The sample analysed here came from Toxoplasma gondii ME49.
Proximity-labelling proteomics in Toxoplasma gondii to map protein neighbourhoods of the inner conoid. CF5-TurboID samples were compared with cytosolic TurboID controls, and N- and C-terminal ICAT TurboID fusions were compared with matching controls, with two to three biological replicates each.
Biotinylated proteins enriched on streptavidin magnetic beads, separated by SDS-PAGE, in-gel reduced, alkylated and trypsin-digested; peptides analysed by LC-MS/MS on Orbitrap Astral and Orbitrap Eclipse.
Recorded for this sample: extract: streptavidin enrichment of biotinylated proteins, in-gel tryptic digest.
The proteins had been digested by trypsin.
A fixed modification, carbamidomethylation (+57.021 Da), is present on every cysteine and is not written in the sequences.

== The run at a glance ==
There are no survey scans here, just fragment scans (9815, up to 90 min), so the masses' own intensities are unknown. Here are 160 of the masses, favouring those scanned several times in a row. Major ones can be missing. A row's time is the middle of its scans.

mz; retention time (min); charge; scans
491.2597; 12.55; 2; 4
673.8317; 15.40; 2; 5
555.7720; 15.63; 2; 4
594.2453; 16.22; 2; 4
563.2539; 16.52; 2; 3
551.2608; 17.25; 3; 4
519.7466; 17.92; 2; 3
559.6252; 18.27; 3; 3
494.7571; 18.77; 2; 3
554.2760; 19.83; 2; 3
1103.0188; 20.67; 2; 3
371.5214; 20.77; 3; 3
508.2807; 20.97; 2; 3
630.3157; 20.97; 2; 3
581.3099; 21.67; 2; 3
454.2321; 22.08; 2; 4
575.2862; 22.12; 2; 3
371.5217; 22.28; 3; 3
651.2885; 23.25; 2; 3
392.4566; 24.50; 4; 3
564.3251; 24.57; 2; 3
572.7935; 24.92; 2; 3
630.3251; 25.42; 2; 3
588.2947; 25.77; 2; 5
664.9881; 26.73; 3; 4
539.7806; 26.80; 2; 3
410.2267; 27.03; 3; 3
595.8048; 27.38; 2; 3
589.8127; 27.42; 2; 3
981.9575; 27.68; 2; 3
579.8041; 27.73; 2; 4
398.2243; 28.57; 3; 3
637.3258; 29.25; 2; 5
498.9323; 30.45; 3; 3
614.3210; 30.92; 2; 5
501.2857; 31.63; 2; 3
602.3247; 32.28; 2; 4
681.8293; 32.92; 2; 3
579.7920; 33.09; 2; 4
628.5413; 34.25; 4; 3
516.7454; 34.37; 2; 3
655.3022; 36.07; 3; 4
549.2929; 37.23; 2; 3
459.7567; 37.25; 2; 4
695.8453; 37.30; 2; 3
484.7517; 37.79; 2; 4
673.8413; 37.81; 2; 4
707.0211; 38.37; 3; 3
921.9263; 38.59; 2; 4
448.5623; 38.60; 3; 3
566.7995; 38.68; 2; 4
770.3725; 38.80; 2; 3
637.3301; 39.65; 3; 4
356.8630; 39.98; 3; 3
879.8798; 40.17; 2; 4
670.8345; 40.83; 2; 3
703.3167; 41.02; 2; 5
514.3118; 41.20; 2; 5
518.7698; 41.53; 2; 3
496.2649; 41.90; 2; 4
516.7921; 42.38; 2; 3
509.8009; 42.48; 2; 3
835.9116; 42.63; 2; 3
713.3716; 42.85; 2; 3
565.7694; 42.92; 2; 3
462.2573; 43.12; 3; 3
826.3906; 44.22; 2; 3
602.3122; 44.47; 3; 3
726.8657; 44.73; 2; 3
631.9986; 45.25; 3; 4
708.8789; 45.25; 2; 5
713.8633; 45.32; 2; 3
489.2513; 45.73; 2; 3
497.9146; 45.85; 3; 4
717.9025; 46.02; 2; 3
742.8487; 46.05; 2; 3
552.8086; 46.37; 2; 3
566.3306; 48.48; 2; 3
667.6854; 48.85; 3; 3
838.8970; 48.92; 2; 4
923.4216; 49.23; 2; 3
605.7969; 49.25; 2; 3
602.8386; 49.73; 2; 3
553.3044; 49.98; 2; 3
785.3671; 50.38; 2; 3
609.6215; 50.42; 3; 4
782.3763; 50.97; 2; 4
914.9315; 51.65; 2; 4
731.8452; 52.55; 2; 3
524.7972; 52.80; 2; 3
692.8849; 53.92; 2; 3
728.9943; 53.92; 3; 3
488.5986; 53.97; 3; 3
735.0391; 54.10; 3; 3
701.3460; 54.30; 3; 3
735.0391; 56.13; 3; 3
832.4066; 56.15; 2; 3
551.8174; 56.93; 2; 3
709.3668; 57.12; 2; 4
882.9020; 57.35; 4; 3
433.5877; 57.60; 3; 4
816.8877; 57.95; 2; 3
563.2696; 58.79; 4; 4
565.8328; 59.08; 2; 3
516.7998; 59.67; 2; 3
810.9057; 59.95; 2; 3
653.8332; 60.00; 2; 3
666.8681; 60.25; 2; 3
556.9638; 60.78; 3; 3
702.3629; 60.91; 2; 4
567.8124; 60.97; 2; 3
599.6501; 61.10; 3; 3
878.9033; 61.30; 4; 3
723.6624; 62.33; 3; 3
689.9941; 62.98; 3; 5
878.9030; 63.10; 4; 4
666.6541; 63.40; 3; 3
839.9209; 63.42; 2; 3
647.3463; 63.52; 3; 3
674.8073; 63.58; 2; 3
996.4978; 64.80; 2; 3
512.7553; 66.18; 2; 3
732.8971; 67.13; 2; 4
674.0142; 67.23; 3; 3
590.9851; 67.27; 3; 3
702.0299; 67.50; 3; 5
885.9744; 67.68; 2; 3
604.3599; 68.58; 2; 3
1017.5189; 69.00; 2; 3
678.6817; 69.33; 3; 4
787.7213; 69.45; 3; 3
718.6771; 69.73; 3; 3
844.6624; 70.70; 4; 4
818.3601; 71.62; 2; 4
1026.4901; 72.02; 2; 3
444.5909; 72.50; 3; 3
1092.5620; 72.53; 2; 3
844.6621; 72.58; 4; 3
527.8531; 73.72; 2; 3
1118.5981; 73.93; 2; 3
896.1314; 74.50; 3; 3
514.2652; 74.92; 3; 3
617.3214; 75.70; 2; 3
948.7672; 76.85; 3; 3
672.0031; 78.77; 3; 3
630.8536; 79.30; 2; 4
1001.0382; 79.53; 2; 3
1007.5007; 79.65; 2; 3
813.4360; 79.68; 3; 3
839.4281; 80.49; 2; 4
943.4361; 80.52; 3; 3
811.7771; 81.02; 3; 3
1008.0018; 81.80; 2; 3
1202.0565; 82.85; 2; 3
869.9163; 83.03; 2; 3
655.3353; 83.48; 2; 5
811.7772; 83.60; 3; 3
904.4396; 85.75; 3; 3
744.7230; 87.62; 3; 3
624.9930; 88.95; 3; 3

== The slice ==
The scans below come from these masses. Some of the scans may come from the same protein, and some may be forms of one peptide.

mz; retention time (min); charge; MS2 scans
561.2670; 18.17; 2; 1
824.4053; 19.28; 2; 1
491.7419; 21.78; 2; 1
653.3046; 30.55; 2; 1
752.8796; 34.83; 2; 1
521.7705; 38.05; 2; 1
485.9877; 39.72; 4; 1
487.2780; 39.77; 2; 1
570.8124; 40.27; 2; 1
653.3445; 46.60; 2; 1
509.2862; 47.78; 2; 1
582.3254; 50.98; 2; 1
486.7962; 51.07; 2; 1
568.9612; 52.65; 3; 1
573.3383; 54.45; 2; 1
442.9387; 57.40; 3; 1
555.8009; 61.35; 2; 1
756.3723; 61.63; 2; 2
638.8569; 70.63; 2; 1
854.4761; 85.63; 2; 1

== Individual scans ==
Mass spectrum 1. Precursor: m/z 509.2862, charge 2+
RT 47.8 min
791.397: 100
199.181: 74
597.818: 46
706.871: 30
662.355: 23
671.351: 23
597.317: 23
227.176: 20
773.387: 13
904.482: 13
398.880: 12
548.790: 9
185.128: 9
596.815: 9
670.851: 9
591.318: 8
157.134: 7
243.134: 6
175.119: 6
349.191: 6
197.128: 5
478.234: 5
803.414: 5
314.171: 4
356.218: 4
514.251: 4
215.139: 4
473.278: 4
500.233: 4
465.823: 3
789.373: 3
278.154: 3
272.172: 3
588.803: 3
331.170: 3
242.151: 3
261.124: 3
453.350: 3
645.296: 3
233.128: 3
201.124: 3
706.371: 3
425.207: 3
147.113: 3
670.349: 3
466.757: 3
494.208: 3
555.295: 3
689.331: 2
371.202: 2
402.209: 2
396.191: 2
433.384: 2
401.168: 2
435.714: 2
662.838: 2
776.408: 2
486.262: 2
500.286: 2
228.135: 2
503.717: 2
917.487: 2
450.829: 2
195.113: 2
Fragment matches:
- y1, 147.11
- internal-AL-CO, 157.13
- internal-AL, 185.13
- a2, 199.18
- internal-IE-CO, 215.14
- b2, 227.18
- internal-IE, 243.13
- y2-NH3, 261.12
- y2, 278.15
- internal-IEA, 314.17
- y3, 349.19
- b3, 356.22
- y4, 478.23
- precursor-H2O++, 500.29
- y5, 591.32
- y6, 662.36
- y7-H2O, 773.39
- y7, 791.40
- y8, 904.48
Assignment: LIEALEAMK [99%]

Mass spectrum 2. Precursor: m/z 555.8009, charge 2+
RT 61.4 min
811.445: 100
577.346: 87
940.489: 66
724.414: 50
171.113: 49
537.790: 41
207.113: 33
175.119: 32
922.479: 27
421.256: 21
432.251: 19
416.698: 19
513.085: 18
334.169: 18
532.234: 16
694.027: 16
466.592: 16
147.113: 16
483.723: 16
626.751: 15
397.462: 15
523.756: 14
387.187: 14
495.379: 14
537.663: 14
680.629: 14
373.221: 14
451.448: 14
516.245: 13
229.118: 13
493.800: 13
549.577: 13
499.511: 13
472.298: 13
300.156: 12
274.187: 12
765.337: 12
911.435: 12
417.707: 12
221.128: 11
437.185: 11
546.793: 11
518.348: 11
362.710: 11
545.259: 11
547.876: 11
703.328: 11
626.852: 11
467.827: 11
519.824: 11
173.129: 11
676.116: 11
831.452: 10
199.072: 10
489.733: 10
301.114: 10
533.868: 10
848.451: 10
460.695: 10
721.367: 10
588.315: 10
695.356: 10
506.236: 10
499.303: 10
Fragment matches:
- b2, 171.11
- y1, 175.12
- y2, 274.19
- b3, 300.16
- y6++, 362.71
- b4, 387.19
- y3, 421.26
- b5-H2O, 516.25
- precursor-H2O++, 546.79
- y5, 577.35
- y6, 724.41
- y7, 811.45
- y8-H2O, 922.48
- y8, 940.49
Assignment: GLESFGVFVR [99%]

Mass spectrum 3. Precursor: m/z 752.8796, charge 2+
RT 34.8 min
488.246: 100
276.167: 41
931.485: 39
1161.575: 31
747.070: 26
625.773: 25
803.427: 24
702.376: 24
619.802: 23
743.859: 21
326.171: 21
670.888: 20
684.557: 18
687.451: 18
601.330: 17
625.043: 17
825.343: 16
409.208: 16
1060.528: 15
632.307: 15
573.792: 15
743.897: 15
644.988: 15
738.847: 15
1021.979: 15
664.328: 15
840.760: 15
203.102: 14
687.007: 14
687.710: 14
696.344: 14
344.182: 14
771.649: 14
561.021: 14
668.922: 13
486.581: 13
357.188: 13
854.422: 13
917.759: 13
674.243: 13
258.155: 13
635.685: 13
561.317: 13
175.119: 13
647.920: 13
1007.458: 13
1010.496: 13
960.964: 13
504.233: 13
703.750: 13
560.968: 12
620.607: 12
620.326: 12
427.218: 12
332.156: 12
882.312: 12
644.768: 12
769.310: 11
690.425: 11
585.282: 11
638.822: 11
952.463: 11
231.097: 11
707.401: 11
Fragment matches:
- y1, 175.12
- a2, 203.10
- b2, 231.10
- y2-H2O, 258.16
- y2, 276.17
- b3-H2O, 326.17
- b3, 344.18
- b4-H2O, 427.22
- y4, 488.25
- y5, 601.33
- y6, 702.38
- y7, 803.43
- y8, 931.49
- y9, 1060.53
- y10, 1161.58
Assignment: ETLTEQTTLPDTR [99%]

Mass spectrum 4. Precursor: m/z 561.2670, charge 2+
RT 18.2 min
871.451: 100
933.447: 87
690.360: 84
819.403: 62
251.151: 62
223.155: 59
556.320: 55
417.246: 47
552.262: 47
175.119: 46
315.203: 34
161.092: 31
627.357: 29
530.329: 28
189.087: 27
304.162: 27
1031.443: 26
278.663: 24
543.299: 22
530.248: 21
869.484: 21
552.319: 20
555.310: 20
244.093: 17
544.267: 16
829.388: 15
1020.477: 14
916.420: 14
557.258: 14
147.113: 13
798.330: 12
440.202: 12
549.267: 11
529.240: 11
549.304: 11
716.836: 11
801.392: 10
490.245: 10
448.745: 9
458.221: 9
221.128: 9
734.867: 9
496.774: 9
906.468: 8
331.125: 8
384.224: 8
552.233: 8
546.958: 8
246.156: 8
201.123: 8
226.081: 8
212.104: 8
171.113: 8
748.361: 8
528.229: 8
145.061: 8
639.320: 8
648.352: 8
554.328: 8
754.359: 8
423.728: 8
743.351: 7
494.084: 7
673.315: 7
Fragment matches:
- a2, 161.09
- y1, 175.12
- b2, 189.09
- y2, 304.16
- internal-SNE, 331.13
- y3, 417.25
- y7-H2O++, 458.22
- y4, 530.33
- precursor-H2O++, 552.26
- y5, 690.36
- y6-H2O, 801.39
- y6, 819.40
- y7-NH3, 916.42
- y7, 933.45
- y8, 1020.48
Assignment: TSNECIIER [99%]

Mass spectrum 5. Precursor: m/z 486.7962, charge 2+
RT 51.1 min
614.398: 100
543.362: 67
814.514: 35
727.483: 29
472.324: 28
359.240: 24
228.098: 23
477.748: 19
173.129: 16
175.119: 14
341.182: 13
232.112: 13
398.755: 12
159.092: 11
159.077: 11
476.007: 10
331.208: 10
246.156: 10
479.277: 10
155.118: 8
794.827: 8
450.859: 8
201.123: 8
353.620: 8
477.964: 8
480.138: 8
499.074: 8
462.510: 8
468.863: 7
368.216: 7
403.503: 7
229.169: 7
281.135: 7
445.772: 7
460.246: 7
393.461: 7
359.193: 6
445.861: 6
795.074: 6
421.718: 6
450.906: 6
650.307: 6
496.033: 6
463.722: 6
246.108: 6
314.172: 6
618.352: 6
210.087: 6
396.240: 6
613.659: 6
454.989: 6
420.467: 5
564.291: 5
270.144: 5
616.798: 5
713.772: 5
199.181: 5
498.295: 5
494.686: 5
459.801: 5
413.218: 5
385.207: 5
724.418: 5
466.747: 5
Fragment matches:
- b2, 159.08
- internal-SL-CO, 173.13
- y1, 175.12
- internal-SL, 201.12
- b3-H2O, 228.10
- b3, 246.11
- y2, 246.16
- b4-H2O, 341.18
- b4, 359.19
- y3, 359.24
- y8-H2O++, 398.76
- y4, 472.32
- y5, 543.36
- y6, 614.40
- y7, 727.48
- y8, 814.51
Assignment: ASSLAALLAR [99%]

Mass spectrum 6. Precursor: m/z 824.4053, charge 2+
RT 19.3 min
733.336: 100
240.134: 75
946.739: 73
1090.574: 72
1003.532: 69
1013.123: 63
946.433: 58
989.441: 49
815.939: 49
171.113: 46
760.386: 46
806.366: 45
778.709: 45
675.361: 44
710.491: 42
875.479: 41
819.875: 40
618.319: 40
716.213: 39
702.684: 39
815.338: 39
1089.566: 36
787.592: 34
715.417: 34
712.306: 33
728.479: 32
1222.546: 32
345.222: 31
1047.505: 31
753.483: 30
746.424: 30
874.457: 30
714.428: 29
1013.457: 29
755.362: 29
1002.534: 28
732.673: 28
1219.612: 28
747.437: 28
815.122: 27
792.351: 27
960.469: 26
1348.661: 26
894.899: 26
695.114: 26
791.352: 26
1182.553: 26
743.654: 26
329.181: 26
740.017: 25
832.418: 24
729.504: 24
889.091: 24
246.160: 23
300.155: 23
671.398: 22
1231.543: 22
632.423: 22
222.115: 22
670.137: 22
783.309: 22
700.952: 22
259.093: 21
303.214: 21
Fragment matches:
- b2, 171.11
- y2, 246.16
- b3, 300.16
- y3, 345.22
- y7, 746.42
- y8, 874.46
- y10, 1002.53
- y10 isotope, 1003.53
- y11, 1089.57
- y11 isotope, 1090.57
Assignment: AVEEESGAQNSTVVAR via the M+1 peak [85%]

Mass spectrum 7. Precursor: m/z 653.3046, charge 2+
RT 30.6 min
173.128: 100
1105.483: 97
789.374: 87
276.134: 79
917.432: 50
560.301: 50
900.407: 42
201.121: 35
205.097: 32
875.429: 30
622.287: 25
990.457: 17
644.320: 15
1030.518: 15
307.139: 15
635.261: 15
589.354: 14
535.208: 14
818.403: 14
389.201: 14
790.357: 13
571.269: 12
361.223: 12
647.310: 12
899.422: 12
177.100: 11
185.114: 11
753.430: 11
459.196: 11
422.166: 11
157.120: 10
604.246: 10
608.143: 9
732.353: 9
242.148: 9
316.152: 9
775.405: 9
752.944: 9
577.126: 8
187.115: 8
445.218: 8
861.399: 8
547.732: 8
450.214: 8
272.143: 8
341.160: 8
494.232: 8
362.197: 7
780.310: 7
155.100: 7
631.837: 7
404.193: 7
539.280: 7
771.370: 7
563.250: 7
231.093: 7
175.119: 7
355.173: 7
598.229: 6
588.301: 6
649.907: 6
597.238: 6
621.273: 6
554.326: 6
Fragment matches:
- a2, 173.13
- b2, 201.12
- y2, 307.14
- b3, 316.15
- y3, 422.17
- y5, 622.29
- y7, 818.40
- y8, 875.43
- y9, 990.46
- y10, 1105.48
Assignment: TVDDGPVSLDCK [99%]
Probable second peptide in the scan: GFAIQGGDPTGTGK, 2+, precursor 653.33. Ions: b2 205.10, b3 276.13, y6 560.30, y8 732.35, y9 789.37, y10 917.43, y11 1030.52

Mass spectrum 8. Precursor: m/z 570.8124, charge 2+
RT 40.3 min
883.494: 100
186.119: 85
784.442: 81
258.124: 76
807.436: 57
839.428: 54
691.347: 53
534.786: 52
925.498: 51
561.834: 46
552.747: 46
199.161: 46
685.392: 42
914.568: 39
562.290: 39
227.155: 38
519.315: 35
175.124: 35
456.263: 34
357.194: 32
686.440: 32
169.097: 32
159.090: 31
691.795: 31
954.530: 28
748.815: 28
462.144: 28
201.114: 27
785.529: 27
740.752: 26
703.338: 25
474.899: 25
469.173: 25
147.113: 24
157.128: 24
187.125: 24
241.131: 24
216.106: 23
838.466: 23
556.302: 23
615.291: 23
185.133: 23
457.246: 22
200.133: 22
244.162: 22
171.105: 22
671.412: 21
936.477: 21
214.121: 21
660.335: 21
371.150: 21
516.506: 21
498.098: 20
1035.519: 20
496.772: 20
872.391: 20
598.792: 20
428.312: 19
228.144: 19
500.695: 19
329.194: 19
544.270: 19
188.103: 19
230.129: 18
Fragment matches:
- imm(W), 159.09
- a2, 230.13
- b2, 258.12
- y3, 329.19
- b3, 357.19
- b4, 456.26
- precursor-NH3++, 562.29
- y7, 784.44
- y8, 883.49
- y9, 954.53
Assignment: WAVVEQVGPR [99%]

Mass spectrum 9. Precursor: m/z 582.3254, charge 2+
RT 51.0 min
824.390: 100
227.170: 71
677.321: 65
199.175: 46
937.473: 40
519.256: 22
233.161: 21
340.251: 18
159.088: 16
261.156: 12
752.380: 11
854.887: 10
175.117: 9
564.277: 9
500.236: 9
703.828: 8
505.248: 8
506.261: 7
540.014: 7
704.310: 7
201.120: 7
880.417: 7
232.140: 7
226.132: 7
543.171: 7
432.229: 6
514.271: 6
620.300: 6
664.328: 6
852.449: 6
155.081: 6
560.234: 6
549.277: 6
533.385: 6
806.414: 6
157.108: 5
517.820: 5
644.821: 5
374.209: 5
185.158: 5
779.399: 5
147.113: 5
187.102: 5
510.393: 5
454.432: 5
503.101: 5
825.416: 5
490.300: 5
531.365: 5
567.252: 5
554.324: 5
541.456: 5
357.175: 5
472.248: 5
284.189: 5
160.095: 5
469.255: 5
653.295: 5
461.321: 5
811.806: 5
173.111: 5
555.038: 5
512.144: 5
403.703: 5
Fragment matches:
- y1-H2O, 157.11
- y1, 175.12
- y2, 232.14
- y5, 519.26
- y6, 620.30
- y7, 677.32
- y8, 824.39
- y9, 937.47
Assignment: LLIFGTSAEGR [99%]

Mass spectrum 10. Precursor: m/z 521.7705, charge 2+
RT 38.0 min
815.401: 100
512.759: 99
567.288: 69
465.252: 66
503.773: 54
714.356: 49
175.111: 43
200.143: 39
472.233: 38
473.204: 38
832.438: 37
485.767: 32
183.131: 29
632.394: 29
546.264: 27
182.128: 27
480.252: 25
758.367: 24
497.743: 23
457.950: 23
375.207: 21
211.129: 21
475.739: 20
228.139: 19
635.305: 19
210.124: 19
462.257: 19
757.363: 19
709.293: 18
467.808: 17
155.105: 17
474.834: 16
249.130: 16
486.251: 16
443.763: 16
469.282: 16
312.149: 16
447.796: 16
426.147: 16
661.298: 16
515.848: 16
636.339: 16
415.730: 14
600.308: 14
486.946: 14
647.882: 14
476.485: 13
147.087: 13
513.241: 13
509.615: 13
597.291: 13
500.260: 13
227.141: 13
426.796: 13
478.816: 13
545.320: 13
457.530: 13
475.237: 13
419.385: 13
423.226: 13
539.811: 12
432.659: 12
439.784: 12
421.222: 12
Fragment matches:
- a2, 200.14
- b2-H2O, 210.12
- y4, 480.25
- precursor-H2O++, 512.76
- b5-NH3, 546.26
- y5, 567.29
- y6, 714.36
- y7, 815.40
Assignment: QVTFSSFAR [99%]

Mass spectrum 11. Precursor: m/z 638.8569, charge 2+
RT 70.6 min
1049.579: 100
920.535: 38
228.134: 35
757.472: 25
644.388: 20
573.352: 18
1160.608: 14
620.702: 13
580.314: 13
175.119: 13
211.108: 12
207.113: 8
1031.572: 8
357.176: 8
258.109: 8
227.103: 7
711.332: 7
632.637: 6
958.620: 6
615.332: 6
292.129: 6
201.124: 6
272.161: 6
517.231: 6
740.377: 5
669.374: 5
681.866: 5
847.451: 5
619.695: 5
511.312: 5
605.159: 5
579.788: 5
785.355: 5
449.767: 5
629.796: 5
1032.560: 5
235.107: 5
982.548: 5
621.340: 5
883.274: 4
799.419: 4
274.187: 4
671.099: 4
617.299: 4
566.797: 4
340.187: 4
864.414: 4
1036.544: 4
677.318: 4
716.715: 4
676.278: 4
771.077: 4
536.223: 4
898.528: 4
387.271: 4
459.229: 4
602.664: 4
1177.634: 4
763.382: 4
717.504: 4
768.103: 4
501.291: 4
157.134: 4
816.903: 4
Fragment matches:
- y1, 175.12
- b2-NH3, 211.11
- b2, 228.13
- internal-QE, 258.11
- y2, 274.19
- b3, 357.18
- y3, 387.27
- y4, 573.35
- y9-H2O++, 580.31
- y5, 644.39
- y6, 757.47
- y7, 920.54
- y8-H2O, 1031.57
- y8-NH3, 1032.56
- y8, 1049.58
- y9-NH3, 1160.61
- y9, 1177.63
Assignment: VQEYLAWLVR [99%]

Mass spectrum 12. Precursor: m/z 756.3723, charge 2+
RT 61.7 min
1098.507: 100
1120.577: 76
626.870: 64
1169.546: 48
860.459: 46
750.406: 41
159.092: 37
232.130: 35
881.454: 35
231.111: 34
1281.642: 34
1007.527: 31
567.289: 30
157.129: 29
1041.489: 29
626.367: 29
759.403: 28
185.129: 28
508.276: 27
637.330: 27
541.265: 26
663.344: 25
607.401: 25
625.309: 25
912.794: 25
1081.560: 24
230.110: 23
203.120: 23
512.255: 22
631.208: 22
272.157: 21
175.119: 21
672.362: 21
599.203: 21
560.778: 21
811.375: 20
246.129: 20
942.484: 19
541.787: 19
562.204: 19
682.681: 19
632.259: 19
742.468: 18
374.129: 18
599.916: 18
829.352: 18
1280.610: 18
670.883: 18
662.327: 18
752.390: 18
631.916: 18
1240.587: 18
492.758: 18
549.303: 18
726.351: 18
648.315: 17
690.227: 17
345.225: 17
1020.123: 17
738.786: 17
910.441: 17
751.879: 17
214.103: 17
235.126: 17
Fragment matches:
- y1, 175.12
- b2, 185.13
- b3, 272.16
- y3, 345.23
- y5, 637.33
- y6, 750.41
- y7, 881.45
- y8, 1041.49
- y9, 1098.51
- y10, 1169.55
- y11, 1240.59
- b12, 1280.61
Assignment: LASAAGCMLEYIGR [99%]

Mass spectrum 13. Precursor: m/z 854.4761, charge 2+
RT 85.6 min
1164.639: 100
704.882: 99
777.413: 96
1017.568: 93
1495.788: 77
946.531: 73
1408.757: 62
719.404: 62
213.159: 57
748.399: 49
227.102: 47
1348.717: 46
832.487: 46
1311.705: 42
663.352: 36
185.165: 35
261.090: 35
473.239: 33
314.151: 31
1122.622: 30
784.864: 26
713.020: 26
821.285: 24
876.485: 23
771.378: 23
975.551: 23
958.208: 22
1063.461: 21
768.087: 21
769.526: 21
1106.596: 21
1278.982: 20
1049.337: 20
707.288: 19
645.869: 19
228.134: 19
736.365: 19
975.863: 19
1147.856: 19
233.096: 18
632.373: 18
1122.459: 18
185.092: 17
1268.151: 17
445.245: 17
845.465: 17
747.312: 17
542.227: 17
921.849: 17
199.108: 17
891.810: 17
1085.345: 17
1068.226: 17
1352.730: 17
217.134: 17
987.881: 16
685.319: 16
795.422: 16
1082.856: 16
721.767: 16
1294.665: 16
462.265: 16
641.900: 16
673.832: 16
Fragment matches:
- internal-SP, 185.09
- a2, 185.17
- b2, 213.16
- internal-NL, 228.13
- y4-NH3, 445.25
- y4, 462.27
- y6, 632.37
- y13++, 704.88
- y7, 719.40
- y14++, 748.40
- y8, 832.49
- precursor-H2O++, 845.47
- y9, 946.53
- y10, 1017.57
- y11, 1164.64
- y12, 1311.71
- y13, 1408.76
- y14, 1495.79
Assignment: LVSPFFANLSGLSSLR [99%]

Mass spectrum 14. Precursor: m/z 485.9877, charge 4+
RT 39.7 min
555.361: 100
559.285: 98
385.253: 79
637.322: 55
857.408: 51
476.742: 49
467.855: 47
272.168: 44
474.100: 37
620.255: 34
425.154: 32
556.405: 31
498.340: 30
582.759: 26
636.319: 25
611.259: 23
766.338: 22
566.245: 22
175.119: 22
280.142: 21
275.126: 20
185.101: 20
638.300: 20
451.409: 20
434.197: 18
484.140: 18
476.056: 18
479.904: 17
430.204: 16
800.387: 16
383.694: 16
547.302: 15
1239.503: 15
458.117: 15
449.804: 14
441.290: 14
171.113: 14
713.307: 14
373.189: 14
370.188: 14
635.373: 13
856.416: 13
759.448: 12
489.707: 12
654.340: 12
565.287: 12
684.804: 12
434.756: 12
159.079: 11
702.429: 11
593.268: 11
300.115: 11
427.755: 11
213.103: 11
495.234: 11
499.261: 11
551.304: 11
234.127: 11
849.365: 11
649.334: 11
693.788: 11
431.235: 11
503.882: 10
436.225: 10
Fragment matches:
- y1, 175.12
- b6+++, 213.10
- y2, 272.17
- b2, 275.13
- y3, 385.25
- b8++, 434.20
- b9-H2O++, 489.71
- y4, 498.34
- y5, 555.36
- b5, 566.25
- b12-H2O++, 611.26
- b12++, 620.26
- b13++, 693.79
- y6, 702.43
- b14-H2O++, 713.31
- y7, 759.45
- b7, 766.34
- b8-H2O, 849.37
- b12, 1239.50
Assignment: HHGYAAETEEGGFGILPR [99%]

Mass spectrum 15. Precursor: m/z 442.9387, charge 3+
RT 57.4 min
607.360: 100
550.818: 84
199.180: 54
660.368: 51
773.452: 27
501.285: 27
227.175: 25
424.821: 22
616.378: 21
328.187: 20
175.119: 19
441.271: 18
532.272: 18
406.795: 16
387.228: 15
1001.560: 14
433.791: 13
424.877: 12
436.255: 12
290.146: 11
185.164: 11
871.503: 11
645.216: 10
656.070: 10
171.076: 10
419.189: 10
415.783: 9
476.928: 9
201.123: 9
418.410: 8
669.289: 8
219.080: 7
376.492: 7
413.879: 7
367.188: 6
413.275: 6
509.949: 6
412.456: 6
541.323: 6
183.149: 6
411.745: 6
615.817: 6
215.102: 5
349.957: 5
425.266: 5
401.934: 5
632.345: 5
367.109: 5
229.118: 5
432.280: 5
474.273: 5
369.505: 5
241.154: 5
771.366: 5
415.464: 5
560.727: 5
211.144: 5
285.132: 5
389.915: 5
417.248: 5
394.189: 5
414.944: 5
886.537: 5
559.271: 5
Fragment matches:
- y1, 175.12
- a2, 199.18
- internal-DI-CO, 201.12
- internal-VD, 215.10
- b2, 227.18
- internal-DI, 229.12
- y2, 290.15
- internal-LVD, 328.19
- y6++, 387.23
- a4, 413.28
- y3, 419.19
- b4, 441.27
- y8++, 501.29
- y4, 532.27
- y9++, 550.82
- y10++, 607.36
- y5, 660.37
- y6, 773.45
- y7, 886.54
- y8, 1001.56
Assignment: ILVDIIKIEDR [99%]

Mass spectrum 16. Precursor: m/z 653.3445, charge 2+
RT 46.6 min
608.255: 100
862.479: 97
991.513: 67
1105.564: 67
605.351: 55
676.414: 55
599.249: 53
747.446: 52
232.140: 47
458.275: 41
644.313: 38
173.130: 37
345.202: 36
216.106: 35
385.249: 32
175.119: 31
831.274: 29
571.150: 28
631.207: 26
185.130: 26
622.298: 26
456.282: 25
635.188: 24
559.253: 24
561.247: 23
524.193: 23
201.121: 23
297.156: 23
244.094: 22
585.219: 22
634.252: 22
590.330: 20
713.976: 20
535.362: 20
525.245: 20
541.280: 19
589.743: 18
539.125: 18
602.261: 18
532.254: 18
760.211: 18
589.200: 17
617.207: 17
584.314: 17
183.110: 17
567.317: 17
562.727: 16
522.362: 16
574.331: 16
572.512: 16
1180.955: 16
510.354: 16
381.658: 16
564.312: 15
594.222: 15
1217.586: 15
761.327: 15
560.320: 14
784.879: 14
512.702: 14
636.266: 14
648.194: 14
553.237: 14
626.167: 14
Fragment matches:
- a2, 173.13
- y1, 175.12
- b2-H2O, 183.11
- b2, 201.12
- y2, 232.14
- b3-H2O, 297.16
- y6, 676.41
- y7, 747.45
- y8, 862.48
- y9, 991.51
- y10, 1105.56
Assignment: VTNEDAAFIIGR [99%]

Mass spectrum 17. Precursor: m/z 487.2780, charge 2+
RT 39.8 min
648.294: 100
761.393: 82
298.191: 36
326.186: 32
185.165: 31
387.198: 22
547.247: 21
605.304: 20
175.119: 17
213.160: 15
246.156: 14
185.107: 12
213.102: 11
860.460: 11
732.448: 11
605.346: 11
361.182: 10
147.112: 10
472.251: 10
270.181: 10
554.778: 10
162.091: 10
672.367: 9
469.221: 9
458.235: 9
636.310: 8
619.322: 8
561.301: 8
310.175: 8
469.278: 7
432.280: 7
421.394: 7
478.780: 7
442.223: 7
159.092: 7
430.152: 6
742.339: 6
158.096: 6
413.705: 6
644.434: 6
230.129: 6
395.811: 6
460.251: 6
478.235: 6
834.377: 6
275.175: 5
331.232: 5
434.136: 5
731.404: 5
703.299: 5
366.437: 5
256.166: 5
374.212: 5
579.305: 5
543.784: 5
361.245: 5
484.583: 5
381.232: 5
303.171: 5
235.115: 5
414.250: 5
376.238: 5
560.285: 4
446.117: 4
Fragment matches:
- y1, 175.12
- a2, 185.17
- b2, 213.16
- y2, 246.16
- internal-VGV, 256.17
- b3, 270.18
- y3, 361.18
- y4, 458.24
- y5, 605.30
- y7, 761.39
- y8, 860.46
Assignment: IVGVFPDAR [99%]

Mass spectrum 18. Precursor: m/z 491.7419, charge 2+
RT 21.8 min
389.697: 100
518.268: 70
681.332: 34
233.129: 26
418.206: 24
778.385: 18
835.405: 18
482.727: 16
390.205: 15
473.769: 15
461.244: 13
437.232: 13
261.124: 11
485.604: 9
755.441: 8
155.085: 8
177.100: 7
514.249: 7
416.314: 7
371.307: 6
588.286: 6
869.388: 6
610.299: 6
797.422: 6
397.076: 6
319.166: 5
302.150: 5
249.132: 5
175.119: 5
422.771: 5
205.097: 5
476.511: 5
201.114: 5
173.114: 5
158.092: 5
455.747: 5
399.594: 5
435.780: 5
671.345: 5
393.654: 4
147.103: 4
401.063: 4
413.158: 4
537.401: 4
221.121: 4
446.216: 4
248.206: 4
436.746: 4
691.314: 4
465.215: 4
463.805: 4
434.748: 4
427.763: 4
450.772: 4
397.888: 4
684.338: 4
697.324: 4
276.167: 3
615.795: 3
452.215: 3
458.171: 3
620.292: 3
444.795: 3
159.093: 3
Fragment matches:
- y1-NH3, 158.09
- y1, 175.12
- a2, 177.10
- b2, 205.10
- internal-PY-CO, 233.13
- internal-PY, 261.12
- b3, 302.15
- y8++, 389.70
- y9++, 418.21
- y5, 461.24
- b4, 465.22
- y6, 518.27
- y7, 681.33
- y8, 778.39
- y9, 835.41
Assignment: FGPYGAASGR [99%]

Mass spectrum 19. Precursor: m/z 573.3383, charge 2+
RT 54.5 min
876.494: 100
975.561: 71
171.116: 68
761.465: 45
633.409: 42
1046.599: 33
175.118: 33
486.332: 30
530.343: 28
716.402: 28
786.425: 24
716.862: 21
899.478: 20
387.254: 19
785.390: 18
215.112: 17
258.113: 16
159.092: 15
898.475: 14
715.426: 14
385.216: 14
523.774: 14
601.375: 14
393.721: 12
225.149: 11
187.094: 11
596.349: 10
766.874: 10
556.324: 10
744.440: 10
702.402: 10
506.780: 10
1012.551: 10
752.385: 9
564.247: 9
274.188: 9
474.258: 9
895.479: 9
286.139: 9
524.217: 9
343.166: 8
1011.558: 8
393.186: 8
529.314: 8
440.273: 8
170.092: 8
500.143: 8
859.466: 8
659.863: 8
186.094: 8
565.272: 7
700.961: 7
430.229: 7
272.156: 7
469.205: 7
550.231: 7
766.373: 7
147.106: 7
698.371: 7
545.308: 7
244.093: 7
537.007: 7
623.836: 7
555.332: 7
Fragment matches:
- b2, 171.12
- y1, 175.12
- internal-DQ, 244.09
- y2, 274.19
- internal-AVD, 286.14
- y4, 486.33
- y5, 633.41
- y6-NH3, 744.44
- y6, 761.47
- y7-NH3, 859.47
- y7, 876.49
- y8, 975.56
- y9, 1046.60
Assignment: VAVDQFVIVR [99%]

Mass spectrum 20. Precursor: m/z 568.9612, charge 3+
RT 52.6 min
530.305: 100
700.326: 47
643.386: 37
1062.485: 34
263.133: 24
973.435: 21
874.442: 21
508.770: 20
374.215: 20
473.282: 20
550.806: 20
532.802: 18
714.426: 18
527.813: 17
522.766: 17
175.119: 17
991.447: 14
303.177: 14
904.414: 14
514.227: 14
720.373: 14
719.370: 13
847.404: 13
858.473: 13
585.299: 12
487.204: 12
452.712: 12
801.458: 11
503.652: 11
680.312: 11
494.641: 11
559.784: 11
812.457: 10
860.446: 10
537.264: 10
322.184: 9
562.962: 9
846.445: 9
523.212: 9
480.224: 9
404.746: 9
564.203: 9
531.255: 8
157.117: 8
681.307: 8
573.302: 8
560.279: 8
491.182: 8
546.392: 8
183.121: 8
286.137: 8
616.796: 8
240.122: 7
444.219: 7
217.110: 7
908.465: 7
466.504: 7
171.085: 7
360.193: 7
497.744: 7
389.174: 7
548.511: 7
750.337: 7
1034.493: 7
Fragment matches:
- y1, 175.12
- y2, 303.18
- y3, 374.22
- b8++, 452.71
- y4, 473.28
- y5, 530.31
- precursor-H2O+++, 562.96
- b5, 585.30
- b12++, 616.80
- y6, 643.39
- b6, 700.33
- y7, 714.43
- y8, 801.46
- y9, 858.47
- b8, 904.41
- b9-H2O, 973.44
- b9, 991.45
- a10, 1034.49
- b10, 1062.49
Assignment: REDLADFGSALGVAQR [99%]

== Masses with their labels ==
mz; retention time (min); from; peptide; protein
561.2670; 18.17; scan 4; TSNECIIER; Transmembrane protein (S8F787)
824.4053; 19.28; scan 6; AVEEESGAQNSTVVAR via the M+1 peak; Uncharacterized protein (S8GE84)
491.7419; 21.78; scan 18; FGPYGAASGR; K Homology domain-containing protein (S8FEY2)
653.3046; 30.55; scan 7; TVDDGPVSLDCK; Transmembrane protein (S8F787)
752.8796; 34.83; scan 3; ETLTEQTTLPDTR; Phytanoyl-CoA dioxygenase (PhyH) superfamily protein (S8EUX2)
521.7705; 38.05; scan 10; QVTFSSFAR; Uncharacterized protein (S8GDU3)
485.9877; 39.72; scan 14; HHGYAAETEEGGFGILPR; K Homology domain-containing protein (S8FEY2)
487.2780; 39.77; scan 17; IVGVFPDAR; Pre-rRNA processing protein (S8GF05)
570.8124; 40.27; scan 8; WAVVEQVGPR; Pre-rRNA processing protein (S8GF05)
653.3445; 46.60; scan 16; VTNEDAAFIIGR; K Homology domain-containing protein (S8FEY2)
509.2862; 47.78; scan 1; LIEALEAMK; Transmembrane protein (S8F787)
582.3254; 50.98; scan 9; LLIFGTSAEGR; K Homology domain-containing protein (S8FEY2)
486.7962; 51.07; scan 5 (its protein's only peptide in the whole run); ASSLAALLAR; Uncharacterized protein (S8F6S2) (rests on one peptide)
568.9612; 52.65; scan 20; REDLADFGSALGVAQR; Uncharacterized protein (S8GDU3)
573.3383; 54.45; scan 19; VAVDQFVIVR; Transmembrane protein (S8F787)
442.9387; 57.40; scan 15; ILVDIIKIEDR; K Homology domain-containing protein (S8FEY2)
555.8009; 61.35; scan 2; GLESFGVFVR; Pre-rRNA processing protein (S8GF05)
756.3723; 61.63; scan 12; LASAAGCMLEYIGR; K Homology domain-containing protein (S8FEY2)
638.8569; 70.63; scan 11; VQEYLAWLVR; K Homology domain-containing protein (S8FEY2)
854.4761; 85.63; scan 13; LVSPFFANLSGLSSLR; Phytanoyl-CoA dioxygenase (PhyH) superfamily protein (S8EUX2)

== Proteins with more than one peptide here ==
- Scans 1, 4, 7 and 19: 4 peptides of Transmembrane protein (TGME49_258870, S8F787). These scans cover residues 392-400, 612-621 and 677-697 of its 916 residues.
- Scans 2, 8 and 17: 3 peptides of Pre-rRNA processing protein (TGME49_225125, S8GF05). These scans cover residues 517-525, 1849-1858 and 2338-2347 of its 2865 residues.
- Scans 3 and 13: 2 peptides of Phytanoyl-CoA dioxygenase (PhyH) superfamily protein (TGME49_217830, S8EUX2). These scans cover residues 201-213 and 834-849 of its 1917 residues.
- Scans 9, 11, 12, 14, 15, 16 and 18: 7 peptides of K Homology domain-containing protein (TGME49_209210, S8FEY2). These scans cover residues 184-195, 557-567, 583-596, 610-619, 699-709, 880-889 and 1241-1258 of its 1484 residues.
- Scans 10 and 20: 2 peptides of Uncharacterized protein (TGME49_237290, S8GDU3). These scans cover residues 1152-1160 and 1663-1678 of its 2115 residues.